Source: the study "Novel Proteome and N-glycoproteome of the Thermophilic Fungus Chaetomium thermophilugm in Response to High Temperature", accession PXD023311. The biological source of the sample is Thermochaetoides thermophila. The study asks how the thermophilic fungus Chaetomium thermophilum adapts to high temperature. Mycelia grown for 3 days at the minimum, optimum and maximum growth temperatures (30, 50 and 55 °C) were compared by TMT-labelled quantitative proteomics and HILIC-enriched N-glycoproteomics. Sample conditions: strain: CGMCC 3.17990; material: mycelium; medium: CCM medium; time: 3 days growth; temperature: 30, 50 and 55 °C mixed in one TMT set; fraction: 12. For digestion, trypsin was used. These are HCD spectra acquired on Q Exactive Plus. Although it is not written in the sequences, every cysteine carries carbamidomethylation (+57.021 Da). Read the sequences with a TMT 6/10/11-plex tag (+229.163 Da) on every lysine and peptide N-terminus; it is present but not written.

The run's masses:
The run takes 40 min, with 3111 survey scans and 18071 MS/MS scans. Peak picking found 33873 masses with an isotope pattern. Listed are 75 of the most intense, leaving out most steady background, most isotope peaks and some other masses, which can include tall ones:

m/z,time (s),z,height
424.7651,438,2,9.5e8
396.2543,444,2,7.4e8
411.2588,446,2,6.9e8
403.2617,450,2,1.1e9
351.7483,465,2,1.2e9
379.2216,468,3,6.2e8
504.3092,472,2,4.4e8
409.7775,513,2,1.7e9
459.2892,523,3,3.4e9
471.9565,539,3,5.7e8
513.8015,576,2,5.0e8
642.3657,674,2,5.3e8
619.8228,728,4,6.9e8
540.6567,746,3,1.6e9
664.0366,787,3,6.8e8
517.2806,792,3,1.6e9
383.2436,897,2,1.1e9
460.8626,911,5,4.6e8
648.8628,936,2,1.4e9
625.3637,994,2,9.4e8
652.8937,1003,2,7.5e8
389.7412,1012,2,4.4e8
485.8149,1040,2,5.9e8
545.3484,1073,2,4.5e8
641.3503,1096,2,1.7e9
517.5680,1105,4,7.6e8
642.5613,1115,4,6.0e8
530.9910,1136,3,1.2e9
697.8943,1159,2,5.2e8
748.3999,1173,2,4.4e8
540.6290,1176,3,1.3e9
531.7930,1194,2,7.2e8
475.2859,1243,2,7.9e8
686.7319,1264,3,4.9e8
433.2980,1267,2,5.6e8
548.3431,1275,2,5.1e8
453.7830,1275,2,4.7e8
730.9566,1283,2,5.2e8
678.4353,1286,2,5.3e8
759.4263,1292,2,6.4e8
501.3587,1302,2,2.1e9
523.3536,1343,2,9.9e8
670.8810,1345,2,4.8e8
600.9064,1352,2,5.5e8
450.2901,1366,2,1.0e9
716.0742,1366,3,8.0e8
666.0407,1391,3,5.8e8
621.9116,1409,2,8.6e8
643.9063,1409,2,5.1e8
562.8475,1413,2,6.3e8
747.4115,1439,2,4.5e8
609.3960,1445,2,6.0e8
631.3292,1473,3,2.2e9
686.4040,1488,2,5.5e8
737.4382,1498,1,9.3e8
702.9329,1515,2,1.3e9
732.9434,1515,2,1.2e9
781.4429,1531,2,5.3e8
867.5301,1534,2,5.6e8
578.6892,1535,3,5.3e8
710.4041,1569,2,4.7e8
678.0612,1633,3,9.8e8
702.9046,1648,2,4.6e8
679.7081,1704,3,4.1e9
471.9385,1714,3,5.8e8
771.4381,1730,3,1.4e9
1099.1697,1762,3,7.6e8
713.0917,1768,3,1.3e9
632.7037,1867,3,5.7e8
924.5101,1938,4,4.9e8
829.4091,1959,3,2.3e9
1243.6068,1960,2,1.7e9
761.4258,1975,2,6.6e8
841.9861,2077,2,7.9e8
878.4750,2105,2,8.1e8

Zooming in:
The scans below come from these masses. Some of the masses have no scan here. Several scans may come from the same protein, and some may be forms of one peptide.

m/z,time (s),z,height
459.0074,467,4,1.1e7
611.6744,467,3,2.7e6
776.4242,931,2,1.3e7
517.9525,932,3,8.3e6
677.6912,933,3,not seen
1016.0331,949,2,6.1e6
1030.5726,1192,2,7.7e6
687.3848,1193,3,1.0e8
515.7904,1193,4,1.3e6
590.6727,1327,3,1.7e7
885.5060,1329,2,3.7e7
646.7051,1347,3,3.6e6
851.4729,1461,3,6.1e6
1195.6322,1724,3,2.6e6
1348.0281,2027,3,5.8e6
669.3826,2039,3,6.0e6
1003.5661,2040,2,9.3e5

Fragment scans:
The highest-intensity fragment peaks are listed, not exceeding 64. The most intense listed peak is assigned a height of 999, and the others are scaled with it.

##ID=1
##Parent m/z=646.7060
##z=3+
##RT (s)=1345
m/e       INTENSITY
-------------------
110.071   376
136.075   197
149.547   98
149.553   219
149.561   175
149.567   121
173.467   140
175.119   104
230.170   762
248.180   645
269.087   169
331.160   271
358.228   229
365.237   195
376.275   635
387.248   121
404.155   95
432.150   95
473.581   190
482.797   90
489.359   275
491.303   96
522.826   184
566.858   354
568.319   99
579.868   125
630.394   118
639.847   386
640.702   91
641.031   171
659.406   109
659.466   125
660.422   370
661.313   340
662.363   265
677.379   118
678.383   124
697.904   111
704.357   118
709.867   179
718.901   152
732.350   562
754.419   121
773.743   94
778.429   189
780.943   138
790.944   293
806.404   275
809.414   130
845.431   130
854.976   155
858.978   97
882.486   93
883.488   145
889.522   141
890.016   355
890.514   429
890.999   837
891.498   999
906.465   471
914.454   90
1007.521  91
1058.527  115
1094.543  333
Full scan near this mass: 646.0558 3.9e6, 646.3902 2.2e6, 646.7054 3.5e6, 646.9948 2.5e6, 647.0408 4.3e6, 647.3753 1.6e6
Ion assignments: 230.170 = cleaved tag, 358.228 = b1, 376.275 = y1, 489.359 = y2, 566.858 = y6(2+), 639.847 = b6(2+), 640.702 = prec-18(3+), 641.031 = prec-17(3+), 660.422 = y4, 697.904 = y8(2+), 790.944 = y9(2+), 806.404 = b4
Rank 1: QWFDKDGNLK
Probability correct: 85%
Could also be: none in contention
From: Transcription initiation factor IIF subunit beta (CTHT_0003460, G0RZM2, Chaetomium thermophilum)

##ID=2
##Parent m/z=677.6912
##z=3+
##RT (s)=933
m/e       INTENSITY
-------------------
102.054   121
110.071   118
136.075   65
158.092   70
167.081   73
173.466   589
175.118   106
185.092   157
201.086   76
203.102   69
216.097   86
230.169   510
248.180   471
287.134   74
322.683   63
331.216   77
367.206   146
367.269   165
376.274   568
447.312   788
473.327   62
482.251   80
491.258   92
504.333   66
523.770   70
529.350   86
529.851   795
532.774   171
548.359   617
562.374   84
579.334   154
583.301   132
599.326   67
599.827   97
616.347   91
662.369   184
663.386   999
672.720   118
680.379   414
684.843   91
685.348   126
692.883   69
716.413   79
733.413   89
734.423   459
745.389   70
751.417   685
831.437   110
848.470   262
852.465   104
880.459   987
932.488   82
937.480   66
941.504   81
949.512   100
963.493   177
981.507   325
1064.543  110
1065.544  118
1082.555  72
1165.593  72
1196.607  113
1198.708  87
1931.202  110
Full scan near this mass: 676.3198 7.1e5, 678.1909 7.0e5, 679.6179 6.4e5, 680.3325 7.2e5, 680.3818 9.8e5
Ion assignments: 102.054 = Imm-E, 185.092 = int(TT-18), 201.086 = int(AE), 203.102 = int(TT), 216.097 = int(TN), 230.169 = cleaved tag, 287.134 = int(TNA), 331.216 = b1, 376.274 = y1, 447.312 = y2, 548.359 = y3, 579.334 = b3, 662.369 = b4-18, 663.386 = y4, 680.379 = b4, 716.413 = y5-18, 733.413 = b5-18, 734.423 = y5, 751.417 = b5, 831.437 = y6-17, 848.470 = y6, 852.465 = a6, 880.459 = b6, 932.488 = y7-17, 949.512 = y7, 963.493 = b7-18, 981.507 = b7, 1064.543 = b8-18, 1065.544 = b8-18 iso1, 1082.555 = b8, 1165.593 = b9-18
Rank 1: TFTTAETTTNAN(+0.98)TAK
Probability correct: 99%
Could also be: none in contention
From: Glucose-6-phosphate isomerase (CTHT_0035120, G0S6P5, Chaetomium thermophilum)

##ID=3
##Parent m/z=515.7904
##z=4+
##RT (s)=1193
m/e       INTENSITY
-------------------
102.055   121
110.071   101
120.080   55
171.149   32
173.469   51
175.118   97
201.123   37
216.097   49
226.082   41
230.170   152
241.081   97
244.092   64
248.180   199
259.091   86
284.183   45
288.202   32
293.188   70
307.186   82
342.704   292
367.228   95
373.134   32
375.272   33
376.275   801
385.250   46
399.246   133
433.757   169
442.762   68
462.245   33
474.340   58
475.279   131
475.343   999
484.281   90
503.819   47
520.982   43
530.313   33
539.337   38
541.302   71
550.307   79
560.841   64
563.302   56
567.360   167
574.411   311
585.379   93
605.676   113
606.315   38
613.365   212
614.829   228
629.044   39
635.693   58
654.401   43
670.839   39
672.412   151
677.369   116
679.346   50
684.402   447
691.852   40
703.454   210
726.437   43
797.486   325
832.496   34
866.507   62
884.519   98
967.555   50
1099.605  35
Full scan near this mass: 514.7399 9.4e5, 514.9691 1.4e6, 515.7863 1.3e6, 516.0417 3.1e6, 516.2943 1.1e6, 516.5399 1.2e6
Ion assignments: 102.055 = Imm-E, 110.071 = Imm-H, 120.080 = Imm-F, 201.123 = int(LS), 216.097 = int(TN), 226.082 = int(NE-18), 230.170 = cleaved tag, 241.081 = int(EE-18), 244.092 = int(NE), 259.091 = int(EE), 307.186 = b3(2+), 342.704 = b4(2+), 367.228 = b1, 373.134 = int(NEE), 376.275 = y1, 399.246 = b5(2+), 433.757 = b6-18(2+), 442.762 = b6(2+), 475.343 = y2, 484.281 = b7-18(2+), 541.302 = b8-18(2+), 550.307 = b8(2+), 574.411 = y3, 606.315 = b9-17(2+), 613.365 = b3, 614.829 = b9(2+), 670.839 = b10-17(2+), 679.346 = b10(2+), 684.402 = b4, 703.454 = y4, 797.486 = b5, 832.496 = y5, 866.507 = b6-18, 884.519 = b6, 967.555 = b7-18, 1099.605 = b8
Rank 1: HFVALSTNEEEVVK
Probability correct: 99%
Could also be: none in contention
From: Glucose-6-phosphate isomerase (CTHT_0035120, G0S6P5, Chaetomium thermophilum)

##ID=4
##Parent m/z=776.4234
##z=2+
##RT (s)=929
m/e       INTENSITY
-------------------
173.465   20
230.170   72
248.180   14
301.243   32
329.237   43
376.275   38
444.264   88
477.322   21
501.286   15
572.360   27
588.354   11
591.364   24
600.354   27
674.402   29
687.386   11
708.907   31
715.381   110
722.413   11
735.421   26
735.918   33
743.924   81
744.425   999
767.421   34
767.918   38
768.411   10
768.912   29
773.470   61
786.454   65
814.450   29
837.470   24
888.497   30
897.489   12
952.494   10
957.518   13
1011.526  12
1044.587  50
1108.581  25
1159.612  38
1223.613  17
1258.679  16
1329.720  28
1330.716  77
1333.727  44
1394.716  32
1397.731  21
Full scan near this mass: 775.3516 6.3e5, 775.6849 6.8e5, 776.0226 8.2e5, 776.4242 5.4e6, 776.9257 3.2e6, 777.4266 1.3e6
Ion assignments: 230.170 = cleaved tag, 301.243 = a1, 329.237 = b1, 376.275 = y1, 444.264 = b2, 477.322 = y2, 501.286 = b3, 572.360 = a4, 591.364 = y3, 600.354 = b4, 674.402 = y4-64, 687.386 = a5, 715.381 = b5, 744.425 = prec-64(2+), 767.421 = prec-18(2+), 767.918 = prec-18(2+) iso1, 773.470 = y5-64, 786.454 = a6, 814.450 = b6, 837.470 = y5, 888.497 = y6-64, 897.489 = b7-64, 952.494 = y6, 1011.526 = b8-64, 1044.587 = y8-64, 1108.581 = y8, 1159.612 = y9-64, 1223.613 = y9
Rank 1: VDGVDVM(+15.99)NTK
Probability correct: 99%
Could also be: none in contention
From: Glucose-6-phosphate isomerase (CTHT_0035120, G0S6P5, Chaetomium thermophilum)

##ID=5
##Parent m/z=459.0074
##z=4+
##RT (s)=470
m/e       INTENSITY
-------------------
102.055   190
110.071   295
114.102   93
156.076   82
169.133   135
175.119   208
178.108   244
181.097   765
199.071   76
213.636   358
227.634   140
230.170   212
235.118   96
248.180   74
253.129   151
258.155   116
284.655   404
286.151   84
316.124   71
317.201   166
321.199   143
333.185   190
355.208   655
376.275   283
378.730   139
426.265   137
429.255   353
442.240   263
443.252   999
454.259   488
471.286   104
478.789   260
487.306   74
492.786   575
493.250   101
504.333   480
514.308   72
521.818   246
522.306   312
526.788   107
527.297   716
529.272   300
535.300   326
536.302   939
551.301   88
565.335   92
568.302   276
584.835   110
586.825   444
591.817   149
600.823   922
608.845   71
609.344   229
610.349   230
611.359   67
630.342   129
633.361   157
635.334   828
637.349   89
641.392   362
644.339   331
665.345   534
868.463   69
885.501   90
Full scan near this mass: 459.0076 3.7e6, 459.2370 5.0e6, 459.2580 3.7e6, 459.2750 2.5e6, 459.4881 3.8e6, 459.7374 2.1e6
Ion assignments: 110.071 = Imm-H, 227.634 = b2(2+), 230.170 = cleaved tag, 284.655 = b3(2+), 316.124 = int(SNN), 317.201 = b1, 321.199 = y3(2+), 333.185 = b4(2+), 376.275 = y1, 426.265 = a2, 454.259 = b2, 487.306 = y2-17, 493.250 = int(NLHQ), 504.333 = y2, 526.788 = y7-17(2+), 535.300 = y7(2+), 568.302 = b3, 584.835 = y8(2+), 633.361 = y9(2+), 641.392 = y3
Rank 1: SHNPVSNNLHQK
Probability correct: 99%
Could also be: none in contention
From: Glucose-6-phosphate isomerase (CTHT_0035120, G0S6P5, Chaetomium thermophilum)

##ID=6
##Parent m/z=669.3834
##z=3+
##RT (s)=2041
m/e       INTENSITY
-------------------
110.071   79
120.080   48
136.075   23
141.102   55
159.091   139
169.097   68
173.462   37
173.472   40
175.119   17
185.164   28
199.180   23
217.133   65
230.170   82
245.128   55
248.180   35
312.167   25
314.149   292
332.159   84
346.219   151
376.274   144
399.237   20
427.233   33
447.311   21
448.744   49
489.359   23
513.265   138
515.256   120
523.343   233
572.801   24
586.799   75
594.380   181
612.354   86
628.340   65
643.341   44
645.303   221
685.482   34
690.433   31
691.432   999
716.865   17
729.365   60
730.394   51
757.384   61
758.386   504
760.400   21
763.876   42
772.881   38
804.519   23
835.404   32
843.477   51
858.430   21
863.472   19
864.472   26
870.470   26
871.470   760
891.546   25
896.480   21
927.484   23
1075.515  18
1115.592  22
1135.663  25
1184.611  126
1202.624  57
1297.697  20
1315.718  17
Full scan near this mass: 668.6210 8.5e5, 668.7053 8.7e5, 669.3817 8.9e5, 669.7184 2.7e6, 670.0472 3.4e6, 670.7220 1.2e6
Ion assignments: 120.080 = Imm-F, 141.102 = int(PA-28), 169.097 = int(PA), 217.133 = int(PF-28), 230.170 = cleaved tag, 245.128 = int(PF), 314.149 = int(PFS-18), 332.159 = int(PFS), 346.219 = y4(2+), 376.274 = y1, 523.343 = y2, 594.380 = y3, 645.303 = b4, 691.432 = y4, 730.394 = a5, 758.386 = b5, 804.519 = y5, 843.477 = a6, 871.470 = b6, 891.546 = y6, 1115.592 = b8, 1135.663 = y8, 1184.611 = b9-18, 1202.624 = b9, 1297.697 = b10-18, 1315.718 = b10
Rank 1: DNGEILPFSIPAFK
Probability correct: 99%
Could also be: none in contention
From: V-type proton ATPase subunit C (CTHT_0059350, G0SEQ7, Chaetomium thermophilum)

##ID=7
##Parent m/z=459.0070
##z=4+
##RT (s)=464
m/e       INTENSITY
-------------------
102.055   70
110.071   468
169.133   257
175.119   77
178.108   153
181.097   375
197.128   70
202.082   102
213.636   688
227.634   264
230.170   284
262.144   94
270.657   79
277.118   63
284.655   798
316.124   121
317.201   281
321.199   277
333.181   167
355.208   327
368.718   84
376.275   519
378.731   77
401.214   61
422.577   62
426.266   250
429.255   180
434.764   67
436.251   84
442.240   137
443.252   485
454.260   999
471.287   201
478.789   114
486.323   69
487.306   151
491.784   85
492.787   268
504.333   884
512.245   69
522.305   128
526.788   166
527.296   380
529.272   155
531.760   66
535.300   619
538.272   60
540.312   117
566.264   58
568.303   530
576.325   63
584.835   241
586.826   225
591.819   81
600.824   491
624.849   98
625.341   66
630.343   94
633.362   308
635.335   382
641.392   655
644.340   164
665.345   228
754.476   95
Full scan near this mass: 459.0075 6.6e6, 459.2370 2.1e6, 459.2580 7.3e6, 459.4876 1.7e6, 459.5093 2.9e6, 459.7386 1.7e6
The same precursor as scan 5 and at about the same time. The peaks in common include scan 5's b4(2+), y1, y2, y3, y3(2+), y7(2+), y8(2+) and y9(2+).
Ion assignments: 110.071 = Imm-H, 169.133 = int(PV-28), 197.128 = int(PV), 202.082 = int(SN), 227.634 = b2(2+), 230.170 = cleaved tag, 284.655 = b3(2+), 316.124 = int(SNN), 317.201 = b1, 321.199 = y3(2+), 333.181 = b4(2+), 376.275 = y1, 422.577 = y9(3+), 426.266 = a2, 434.764 = y5(2+), 436.251 = b2-18, 454.260 = b2, 486.323 = y2-18, 487.306 = y2-17, 491.784 = y6(2+), 504.333 = y2, 512.245 = int(PVSNN), 526.788 = y7-17(2+), 531.760 = b8-17(2+), 535.300 = y7(2+), 540.312 = a3, 568.303 = b3, 576.325 = y8-17(2+), 584.835 = y8(2+), 624.849 = y9-17(2+), 633.362 = y9(2+), 641.392 = y3, 754.476 = y4
Rank 1: SHNPVSNNLHQK
Probability correct: 99%
Could also be: none in contention
From: Glucose-6-phosphate isomerase (CTHT_0035120, G0S6P5, Chaetomium thermophilum)

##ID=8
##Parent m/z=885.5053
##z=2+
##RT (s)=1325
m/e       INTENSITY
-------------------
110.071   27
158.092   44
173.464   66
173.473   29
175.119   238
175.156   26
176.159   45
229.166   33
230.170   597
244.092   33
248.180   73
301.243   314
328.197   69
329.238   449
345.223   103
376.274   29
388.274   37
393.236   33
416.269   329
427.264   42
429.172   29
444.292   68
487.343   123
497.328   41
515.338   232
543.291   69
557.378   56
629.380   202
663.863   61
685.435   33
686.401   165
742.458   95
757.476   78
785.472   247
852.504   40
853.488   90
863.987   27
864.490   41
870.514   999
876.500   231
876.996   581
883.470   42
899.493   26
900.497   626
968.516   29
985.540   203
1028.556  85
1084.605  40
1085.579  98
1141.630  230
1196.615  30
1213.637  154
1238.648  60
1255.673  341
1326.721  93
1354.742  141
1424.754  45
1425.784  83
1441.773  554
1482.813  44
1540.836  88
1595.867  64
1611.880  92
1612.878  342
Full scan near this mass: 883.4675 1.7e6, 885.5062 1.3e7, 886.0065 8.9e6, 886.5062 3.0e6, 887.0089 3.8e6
Ion assignments: 158.092 = y1-17, 175.119 = y1, 230.170 = cleaved tag, 244.092 = int(DQ), 301.243 = a1, 328.197 = y3-17, 329.238 = b1, 345.223 = y3, 388.274 = a2, 416.269 = b2, 427.264 = y4-17, 429.172 = int(DQGQ), 444.292 = y4, 487.343 = a3, 497.328 = b3-18, 515.338 = b3, 557.378 = y5, 629.380 = b4, 685.435 = y6, 686.401 = b5, 742.458 = y7, 757.476 = a6, 785.472 = b6, 853.488 = y8-17, 870.514 = y8, 876.500 = prec-18(2+), 876.996 = prec-17(2+), 883.470 = b7-17, 900.497 = b7, 968.516 = y9-17, 985.540 = y9, 1028.556 = b8, 1084.605 = y10, 1085.579 = b9, 1141.630 = y11, 1196.615 = b10-17, 1213.637 = b10, 1238.648 = y12-17, 1255.673 = y12, 1326.721 = b11, 1354.742 = y13, 1424.754 = y14-17, 1425.784 = b12, 1441.773 = y14, 1482.813 = b13
Rank 1: VSVNGVDQGQLVGIR
Probability correct: 99%
Could also be: none in contention
From: lytic cellulose monooxygenase (C4-dehydrogenating) (CTHT_0000930, G0RYX6, Chaetomium thermophilum)

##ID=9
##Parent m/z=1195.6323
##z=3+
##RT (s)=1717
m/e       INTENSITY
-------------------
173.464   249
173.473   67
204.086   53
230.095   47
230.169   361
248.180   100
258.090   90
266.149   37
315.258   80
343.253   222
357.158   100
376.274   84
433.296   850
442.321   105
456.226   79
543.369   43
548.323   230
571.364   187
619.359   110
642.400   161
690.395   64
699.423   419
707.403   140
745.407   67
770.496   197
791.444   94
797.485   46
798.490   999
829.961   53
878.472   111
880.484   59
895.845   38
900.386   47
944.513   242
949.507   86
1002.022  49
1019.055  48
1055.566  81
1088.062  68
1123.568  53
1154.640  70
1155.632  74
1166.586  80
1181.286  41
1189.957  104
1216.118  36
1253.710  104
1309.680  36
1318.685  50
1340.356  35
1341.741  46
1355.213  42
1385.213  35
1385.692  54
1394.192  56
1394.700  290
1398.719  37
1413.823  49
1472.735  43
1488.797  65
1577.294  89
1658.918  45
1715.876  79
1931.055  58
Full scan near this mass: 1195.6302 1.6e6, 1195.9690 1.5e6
Ion assignments: no assignments
Rank 1: no reliable match

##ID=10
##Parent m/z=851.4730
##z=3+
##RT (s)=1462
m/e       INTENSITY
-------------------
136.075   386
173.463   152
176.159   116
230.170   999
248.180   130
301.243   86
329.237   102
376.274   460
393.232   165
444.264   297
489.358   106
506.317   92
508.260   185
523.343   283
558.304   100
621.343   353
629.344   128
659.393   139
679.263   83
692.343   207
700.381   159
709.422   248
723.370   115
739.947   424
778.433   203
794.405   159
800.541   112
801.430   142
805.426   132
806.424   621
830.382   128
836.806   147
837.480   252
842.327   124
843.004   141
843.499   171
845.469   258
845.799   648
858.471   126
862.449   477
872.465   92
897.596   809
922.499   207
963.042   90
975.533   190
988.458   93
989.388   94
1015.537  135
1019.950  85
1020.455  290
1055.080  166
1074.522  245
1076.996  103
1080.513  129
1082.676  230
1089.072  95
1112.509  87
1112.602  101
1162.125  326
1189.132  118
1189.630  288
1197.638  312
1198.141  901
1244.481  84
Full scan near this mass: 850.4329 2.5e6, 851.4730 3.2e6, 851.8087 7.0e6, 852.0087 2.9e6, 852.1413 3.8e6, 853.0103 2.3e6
Ion assignments: no assignments
Rank 1: unknown

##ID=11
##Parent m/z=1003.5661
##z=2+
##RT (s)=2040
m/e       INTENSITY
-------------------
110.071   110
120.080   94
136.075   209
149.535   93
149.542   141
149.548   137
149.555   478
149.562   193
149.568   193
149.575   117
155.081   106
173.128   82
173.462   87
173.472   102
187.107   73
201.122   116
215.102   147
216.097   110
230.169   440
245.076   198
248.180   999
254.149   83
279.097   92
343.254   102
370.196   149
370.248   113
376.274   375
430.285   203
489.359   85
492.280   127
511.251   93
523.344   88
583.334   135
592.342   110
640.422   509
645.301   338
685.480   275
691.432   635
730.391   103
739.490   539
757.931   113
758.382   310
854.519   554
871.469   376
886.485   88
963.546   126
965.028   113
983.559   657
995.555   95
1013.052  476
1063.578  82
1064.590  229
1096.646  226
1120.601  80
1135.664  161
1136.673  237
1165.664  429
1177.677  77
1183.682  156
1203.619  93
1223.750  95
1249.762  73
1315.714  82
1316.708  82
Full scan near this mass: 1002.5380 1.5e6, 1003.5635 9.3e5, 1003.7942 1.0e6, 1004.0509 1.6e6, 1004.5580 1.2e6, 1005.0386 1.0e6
Same neutral mass as scan 6, at another charge and at about the same time. The peaks in common include scan 6's b4, b5, b6, b10, y1, y2, y4 and y8.
Ion assignments: 120.080 = Imm-F, 230.169 = cleaved tag, 376.274 = y1, 523.344 = y2, 645.301 = b4, 691.432 = y4, 730.391 = a5, 758.382 = b5, 871.469 = b6, 1135.664 = y8, 1315.714 = b10, 1316.708 = b10 iso1
Rank 1: DNGEILPFSIPAFK
Probability correct: 90%
Could also be: none in contention
From: V-type proton ATPase subunit C (CTHT_0059350, G0SEQ7, Chaetomium thermophilum)

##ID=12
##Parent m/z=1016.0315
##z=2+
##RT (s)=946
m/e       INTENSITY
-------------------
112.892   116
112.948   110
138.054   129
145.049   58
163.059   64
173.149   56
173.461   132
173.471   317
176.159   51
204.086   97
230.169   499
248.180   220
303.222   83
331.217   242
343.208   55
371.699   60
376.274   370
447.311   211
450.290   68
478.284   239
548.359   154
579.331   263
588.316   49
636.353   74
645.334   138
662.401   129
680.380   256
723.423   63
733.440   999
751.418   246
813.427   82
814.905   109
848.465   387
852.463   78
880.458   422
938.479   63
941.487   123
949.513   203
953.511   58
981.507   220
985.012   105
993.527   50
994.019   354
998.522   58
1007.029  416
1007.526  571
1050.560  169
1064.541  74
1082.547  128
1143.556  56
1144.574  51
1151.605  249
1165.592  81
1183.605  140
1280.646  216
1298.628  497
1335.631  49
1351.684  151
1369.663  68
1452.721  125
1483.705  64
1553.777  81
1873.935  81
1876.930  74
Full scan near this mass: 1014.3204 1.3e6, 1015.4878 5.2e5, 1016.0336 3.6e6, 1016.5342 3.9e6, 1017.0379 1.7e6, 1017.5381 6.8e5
The same neutral mass as scan 2, in a different charge state and at about the same time. A modification may sit on another residue here, which would move the fragments between the two sites. Shared peaks include scan 2's b6, b7, b8, y1, y2, y3, y6 and y7.
Ion assignments: 230.169 = cleaved tag, 303.222 = a1, 331.217 = b1, 376.274 = y1, 447.311 = y2, 450.290 = a2, 478.284 = b2, 548.359 = y3, 579.331 = b3, 662.401 = y4, 680.380 = b4, 723.423 = a5, 733.440 = y5, 751.418 = b5, 848.465 = y6, 852.463 = a6, 880.458 = b6, 949.513 = y7, 953.511 = a7, 981.507 = b7, 1007.029 = prec-18(2+), 1007.526 = prec-17(2+), 1050.560 = y8, 1064.541 = b8-18, 1082.547 = b8, 1151.605 = y9, 1165.592 = b9-18, 1183.605 = b9, 1280.646 = y10, 1298.628 = b10, 1351.684 = y11, 1369.663 = b11, 1452.721 = y12, 1483.705 = b12, 1553.777 = y13
Rank 1: TFTTAETTTN(+0.98)ANTAK
Probability correct: 99%
Could also be: none in contention
From: Glucose-6-phosphate isomerase (CTHT_0035120, G0S6P5, Chaetomium thermophilum)

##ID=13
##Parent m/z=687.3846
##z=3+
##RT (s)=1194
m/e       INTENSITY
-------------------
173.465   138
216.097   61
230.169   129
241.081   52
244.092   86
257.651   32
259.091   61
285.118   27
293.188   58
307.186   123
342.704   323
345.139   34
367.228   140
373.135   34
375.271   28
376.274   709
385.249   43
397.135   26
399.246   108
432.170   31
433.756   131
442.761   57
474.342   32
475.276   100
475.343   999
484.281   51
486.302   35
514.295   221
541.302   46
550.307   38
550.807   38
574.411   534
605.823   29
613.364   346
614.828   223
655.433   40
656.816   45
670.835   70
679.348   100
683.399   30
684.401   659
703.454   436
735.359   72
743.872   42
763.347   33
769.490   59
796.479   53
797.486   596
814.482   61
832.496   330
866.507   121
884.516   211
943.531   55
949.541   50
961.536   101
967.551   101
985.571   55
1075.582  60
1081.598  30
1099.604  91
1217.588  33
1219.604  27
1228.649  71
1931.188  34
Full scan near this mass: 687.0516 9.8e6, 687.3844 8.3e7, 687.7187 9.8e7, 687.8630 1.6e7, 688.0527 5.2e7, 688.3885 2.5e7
Same neutral mass as scan 3, at another charge and at about the same time. Shared peaks include scan 3's b8(2+), b9(2+), b10(2+), y1, y2, y3, y4 and y5.
Ion assignments: 216.097 = int(TN), 230.169 = cleaved tag, 241.081 = int(EE-18), 244.092 = int(NE), 257.651 = b2(2+), 259.091 = int(EE), 307.186 = b3(2+), 342.704 = b4(2+), 345.139 = int(TNE), 367.228 = b1, 373.135 = int(NEE), 376.274 = y1, 399.246 = b5(2+), 432.170 = int(STNE), 433.756 = b6-18(2+), 442.761 = b6(2+), 475.343 = y2, 484.281 = b7-18(2+), 486.302 = a2, 514.295 = b2, 541.302 = b8-18(2+), 550.307 = b8(2+), 550.807 = b8(2+) iso1, 574.411 = y3, 605.823 = b9-18(2+), 613.364 = b3, 614.828 = b9(2+), 670.835 = b10-17(2+), 679.348 = b10(2+), 684.401 = b4, 703.454 = y4, 735.359 = b11-17(2+), 743.872 = b11(2+), 769.490 = a5, 797.486 = b5, 814.482 = y5-18, 832.496 = y5, 866.507 = b6-18, 884.516 = b6, 943.531 = y6-18, 961.536 = y6, 967.551 = b7-18, 985.571 = b7, 1075.582 = y7, 1081.598 = b8-18, 1099.604 = b8, 1228.649 = b9
Rank 1: HFVALSTNEEEVVK
Probability correct: 99%
Could also be: none in contention
From: Glucose-6-phosphate isomerase (CTHT_0035120, G0S6P5, Chaetomium thermophilum)

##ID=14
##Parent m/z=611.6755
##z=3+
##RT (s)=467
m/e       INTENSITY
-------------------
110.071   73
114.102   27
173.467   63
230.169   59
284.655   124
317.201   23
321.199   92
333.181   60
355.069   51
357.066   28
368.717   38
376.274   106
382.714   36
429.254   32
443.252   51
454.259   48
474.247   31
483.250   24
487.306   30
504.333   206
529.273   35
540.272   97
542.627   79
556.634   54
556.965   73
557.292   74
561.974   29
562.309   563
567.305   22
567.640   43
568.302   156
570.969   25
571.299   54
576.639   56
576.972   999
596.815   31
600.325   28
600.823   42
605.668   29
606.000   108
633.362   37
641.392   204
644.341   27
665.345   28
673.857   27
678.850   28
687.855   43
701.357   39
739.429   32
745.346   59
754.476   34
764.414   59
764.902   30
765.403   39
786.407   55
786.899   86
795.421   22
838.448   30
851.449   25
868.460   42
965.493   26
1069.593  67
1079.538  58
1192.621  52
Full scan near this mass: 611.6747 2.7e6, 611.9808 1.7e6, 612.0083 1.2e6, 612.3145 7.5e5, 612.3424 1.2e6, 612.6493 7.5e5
The same neutral mass as scan 5, at another charge and at about the same time. Shared peaks include scan 5's b3, b3(2+), b4(2+), y1, y2, y3, y3(2+) and y9(2+).
Ion assignments: 110.071 = Imm-H, 230.169 = cleaved tag, 284.655 = b3(2+), 317.201 = b1, 321.199 = y3(2+), 333.181 = b4(2+), 376.274 = y1, 382.714 = b5(2+), 454.259 = b2, 474.247 = b7-18(2+), 483.250 = b7(2+), 487.306 = y2-17, 504.333 = y2, 540.272 = b8(2+), 568.302 = b3, 596.815 = b9(2+), 605.668 = prec-18(3+), 606.000 = prec-17(3+), 633.362 = y9(2+), 641.392 = y3, 754.476 = y4, 851.449 = b6, 965.493 = b7, 1069.593 = y7, 1079.538 = b8, 1192.621 = b9
Rank 1: SHNPVSNNLHQK
Probability correct: 99%
Could also be: none in contention
From: Glucose-6-phosphate isomerase (CTHT_0035120, G0S6P5, Chaetomium thermophilum)

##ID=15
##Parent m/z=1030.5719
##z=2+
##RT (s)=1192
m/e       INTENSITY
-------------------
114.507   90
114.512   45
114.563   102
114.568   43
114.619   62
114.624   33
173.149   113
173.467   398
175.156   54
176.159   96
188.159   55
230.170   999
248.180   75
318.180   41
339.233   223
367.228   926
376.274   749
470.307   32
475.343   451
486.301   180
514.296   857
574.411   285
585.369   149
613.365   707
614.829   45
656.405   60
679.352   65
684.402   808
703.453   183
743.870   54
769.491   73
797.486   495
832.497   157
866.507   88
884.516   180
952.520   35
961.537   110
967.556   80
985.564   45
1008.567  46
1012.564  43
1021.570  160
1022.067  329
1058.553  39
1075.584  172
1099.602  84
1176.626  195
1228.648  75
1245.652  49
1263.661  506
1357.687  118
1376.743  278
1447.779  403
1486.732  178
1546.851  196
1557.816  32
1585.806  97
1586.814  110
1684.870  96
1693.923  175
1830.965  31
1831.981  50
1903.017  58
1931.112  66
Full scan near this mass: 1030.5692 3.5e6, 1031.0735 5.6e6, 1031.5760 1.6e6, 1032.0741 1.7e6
The same neutral mass as scan 13, at another charge and at about the same time. Recurring here: scan 13's b11(2+), y1, y2, y3, y4, y5, y6 and y7.
Ion assignments: 230.170 = cleaved tag, 318.180 = int(FVA), 339.233 = a1, 367.228 = b1, 376.274 = y1, 475.343 = y2, 486.301 = a2, 514.296 = b2, 574.411 = y3, 585.369 = a3, 613.365 = b3, 614.829 = b9(2+), 656.405 = a4, 679.352 = b10(2+), 684.402 = b4, 703.453 = y4, 743.870 = b11(2+), 769.491 = a5, 797.486 = b5, 832.497 = y5, 866.507 = b6-18, 884.516 = b6, 961.537 = y6, 967.556 = b7-18, 985.564 = b7, 1021.570 = prec-18(2+), 1022.067 = prec-17(2+), 1058.553 = y7-17, 1075.584 = y7, 1099.602 = b8, 1176.626 = y8, 1228.648 = b9, 1245.652 = y9-18, 1263.661 = y9, 1357.687 = b10, 1376.743 = y10, 1447.779 = y11, 1486.732 = b11, 1546.851 = y12, 1557.816 = a12, 1585.806 = b12, 1586.814 = b12 iso1, 1684.870 = b13, 1693.923 = y13
Rank 1: HFVALSTNEEEVVK
Probability correct: 99%
Could also be: none in contention
From: Glucose-6-phosphate isomerase (CTHT_0035120, G0S6P5, Chaetomium thermophilum)

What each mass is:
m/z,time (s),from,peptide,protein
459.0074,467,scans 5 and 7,SHNPVSNNLHQK,Glucose-6-phosphate isomerase (G0S6P5)
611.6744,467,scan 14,SHNPVSNNLHQK,Glucose-6-phosphate isomerase (G0S6P5)
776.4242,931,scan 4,VDGVDVM(+15.99)NTK,Glucose-6-phosphate isomerase (G0S6P5)
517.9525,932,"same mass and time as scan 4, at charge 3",VDGVDVM(+15.99)NTK,Glucose-6-phosphate isomerase (G0S6P5)
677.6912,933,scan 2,TFTTAETTTNAN(+0.98)TAK,Glucose-6-phosphate isomerase (G0S6P5)
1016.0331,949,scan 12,TFTTAETTTN(+0.98)ANTAK,Glucose-6-phosphate isomerase (G0S6P5)
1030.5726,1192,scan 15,HFVALSTNEEEVVK,Glucose-6-phosphate isomerase (G0S6P5)
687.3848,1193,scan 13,HFVALSTNEEEVVK,Glucose-6-phosphate isomerase (G0S6P5)
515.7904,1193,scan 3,HFVALSTNEEEVVK,Glucose-6-phosphate isomerase (G0S6P5)
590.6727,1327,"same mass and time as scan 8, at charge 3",VSVNGVDQGQLVGIR,lytic cellulose monooxygenase (C4-dehydrogenating) (G0RYX6)
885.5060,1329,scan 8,VSVNGVDQGQLVGIR,lytic cellulose monooxygenase (C4-dehydrogenating) (G0RYX6)
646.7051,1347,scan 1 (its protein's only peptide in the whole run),QWFDKDGNLK,Transcription initiation factor IIF subunit beta (G0RZM2) (rests on one peptide)
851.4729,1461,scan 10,unassigned,-
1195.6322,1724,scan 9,unassigned,-
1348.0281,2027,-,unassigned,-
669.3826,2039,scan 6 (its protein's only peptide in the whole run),DNGEILPFSIPAFK,V-type proton ATPase subunit C (G0SEQ7) (rests on one peptide)
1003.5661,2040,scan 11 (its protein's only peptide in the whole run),DNGEILPFSIPAFK,V-type proton ATPase subunit C (G0SEQ7) (rests on one peptide)

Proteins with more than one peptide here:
- Scans 2, 3, 4, 5, 7, 12, 13, 14 and 15: 4 peptides of Glucose-6-phosphate isomerase (CTHT_0035120, G0S6P5, Chaetomium thermophilum). These scans cover residues 121-130, 223-237, 253-266 and 423-434 of its 562 residues.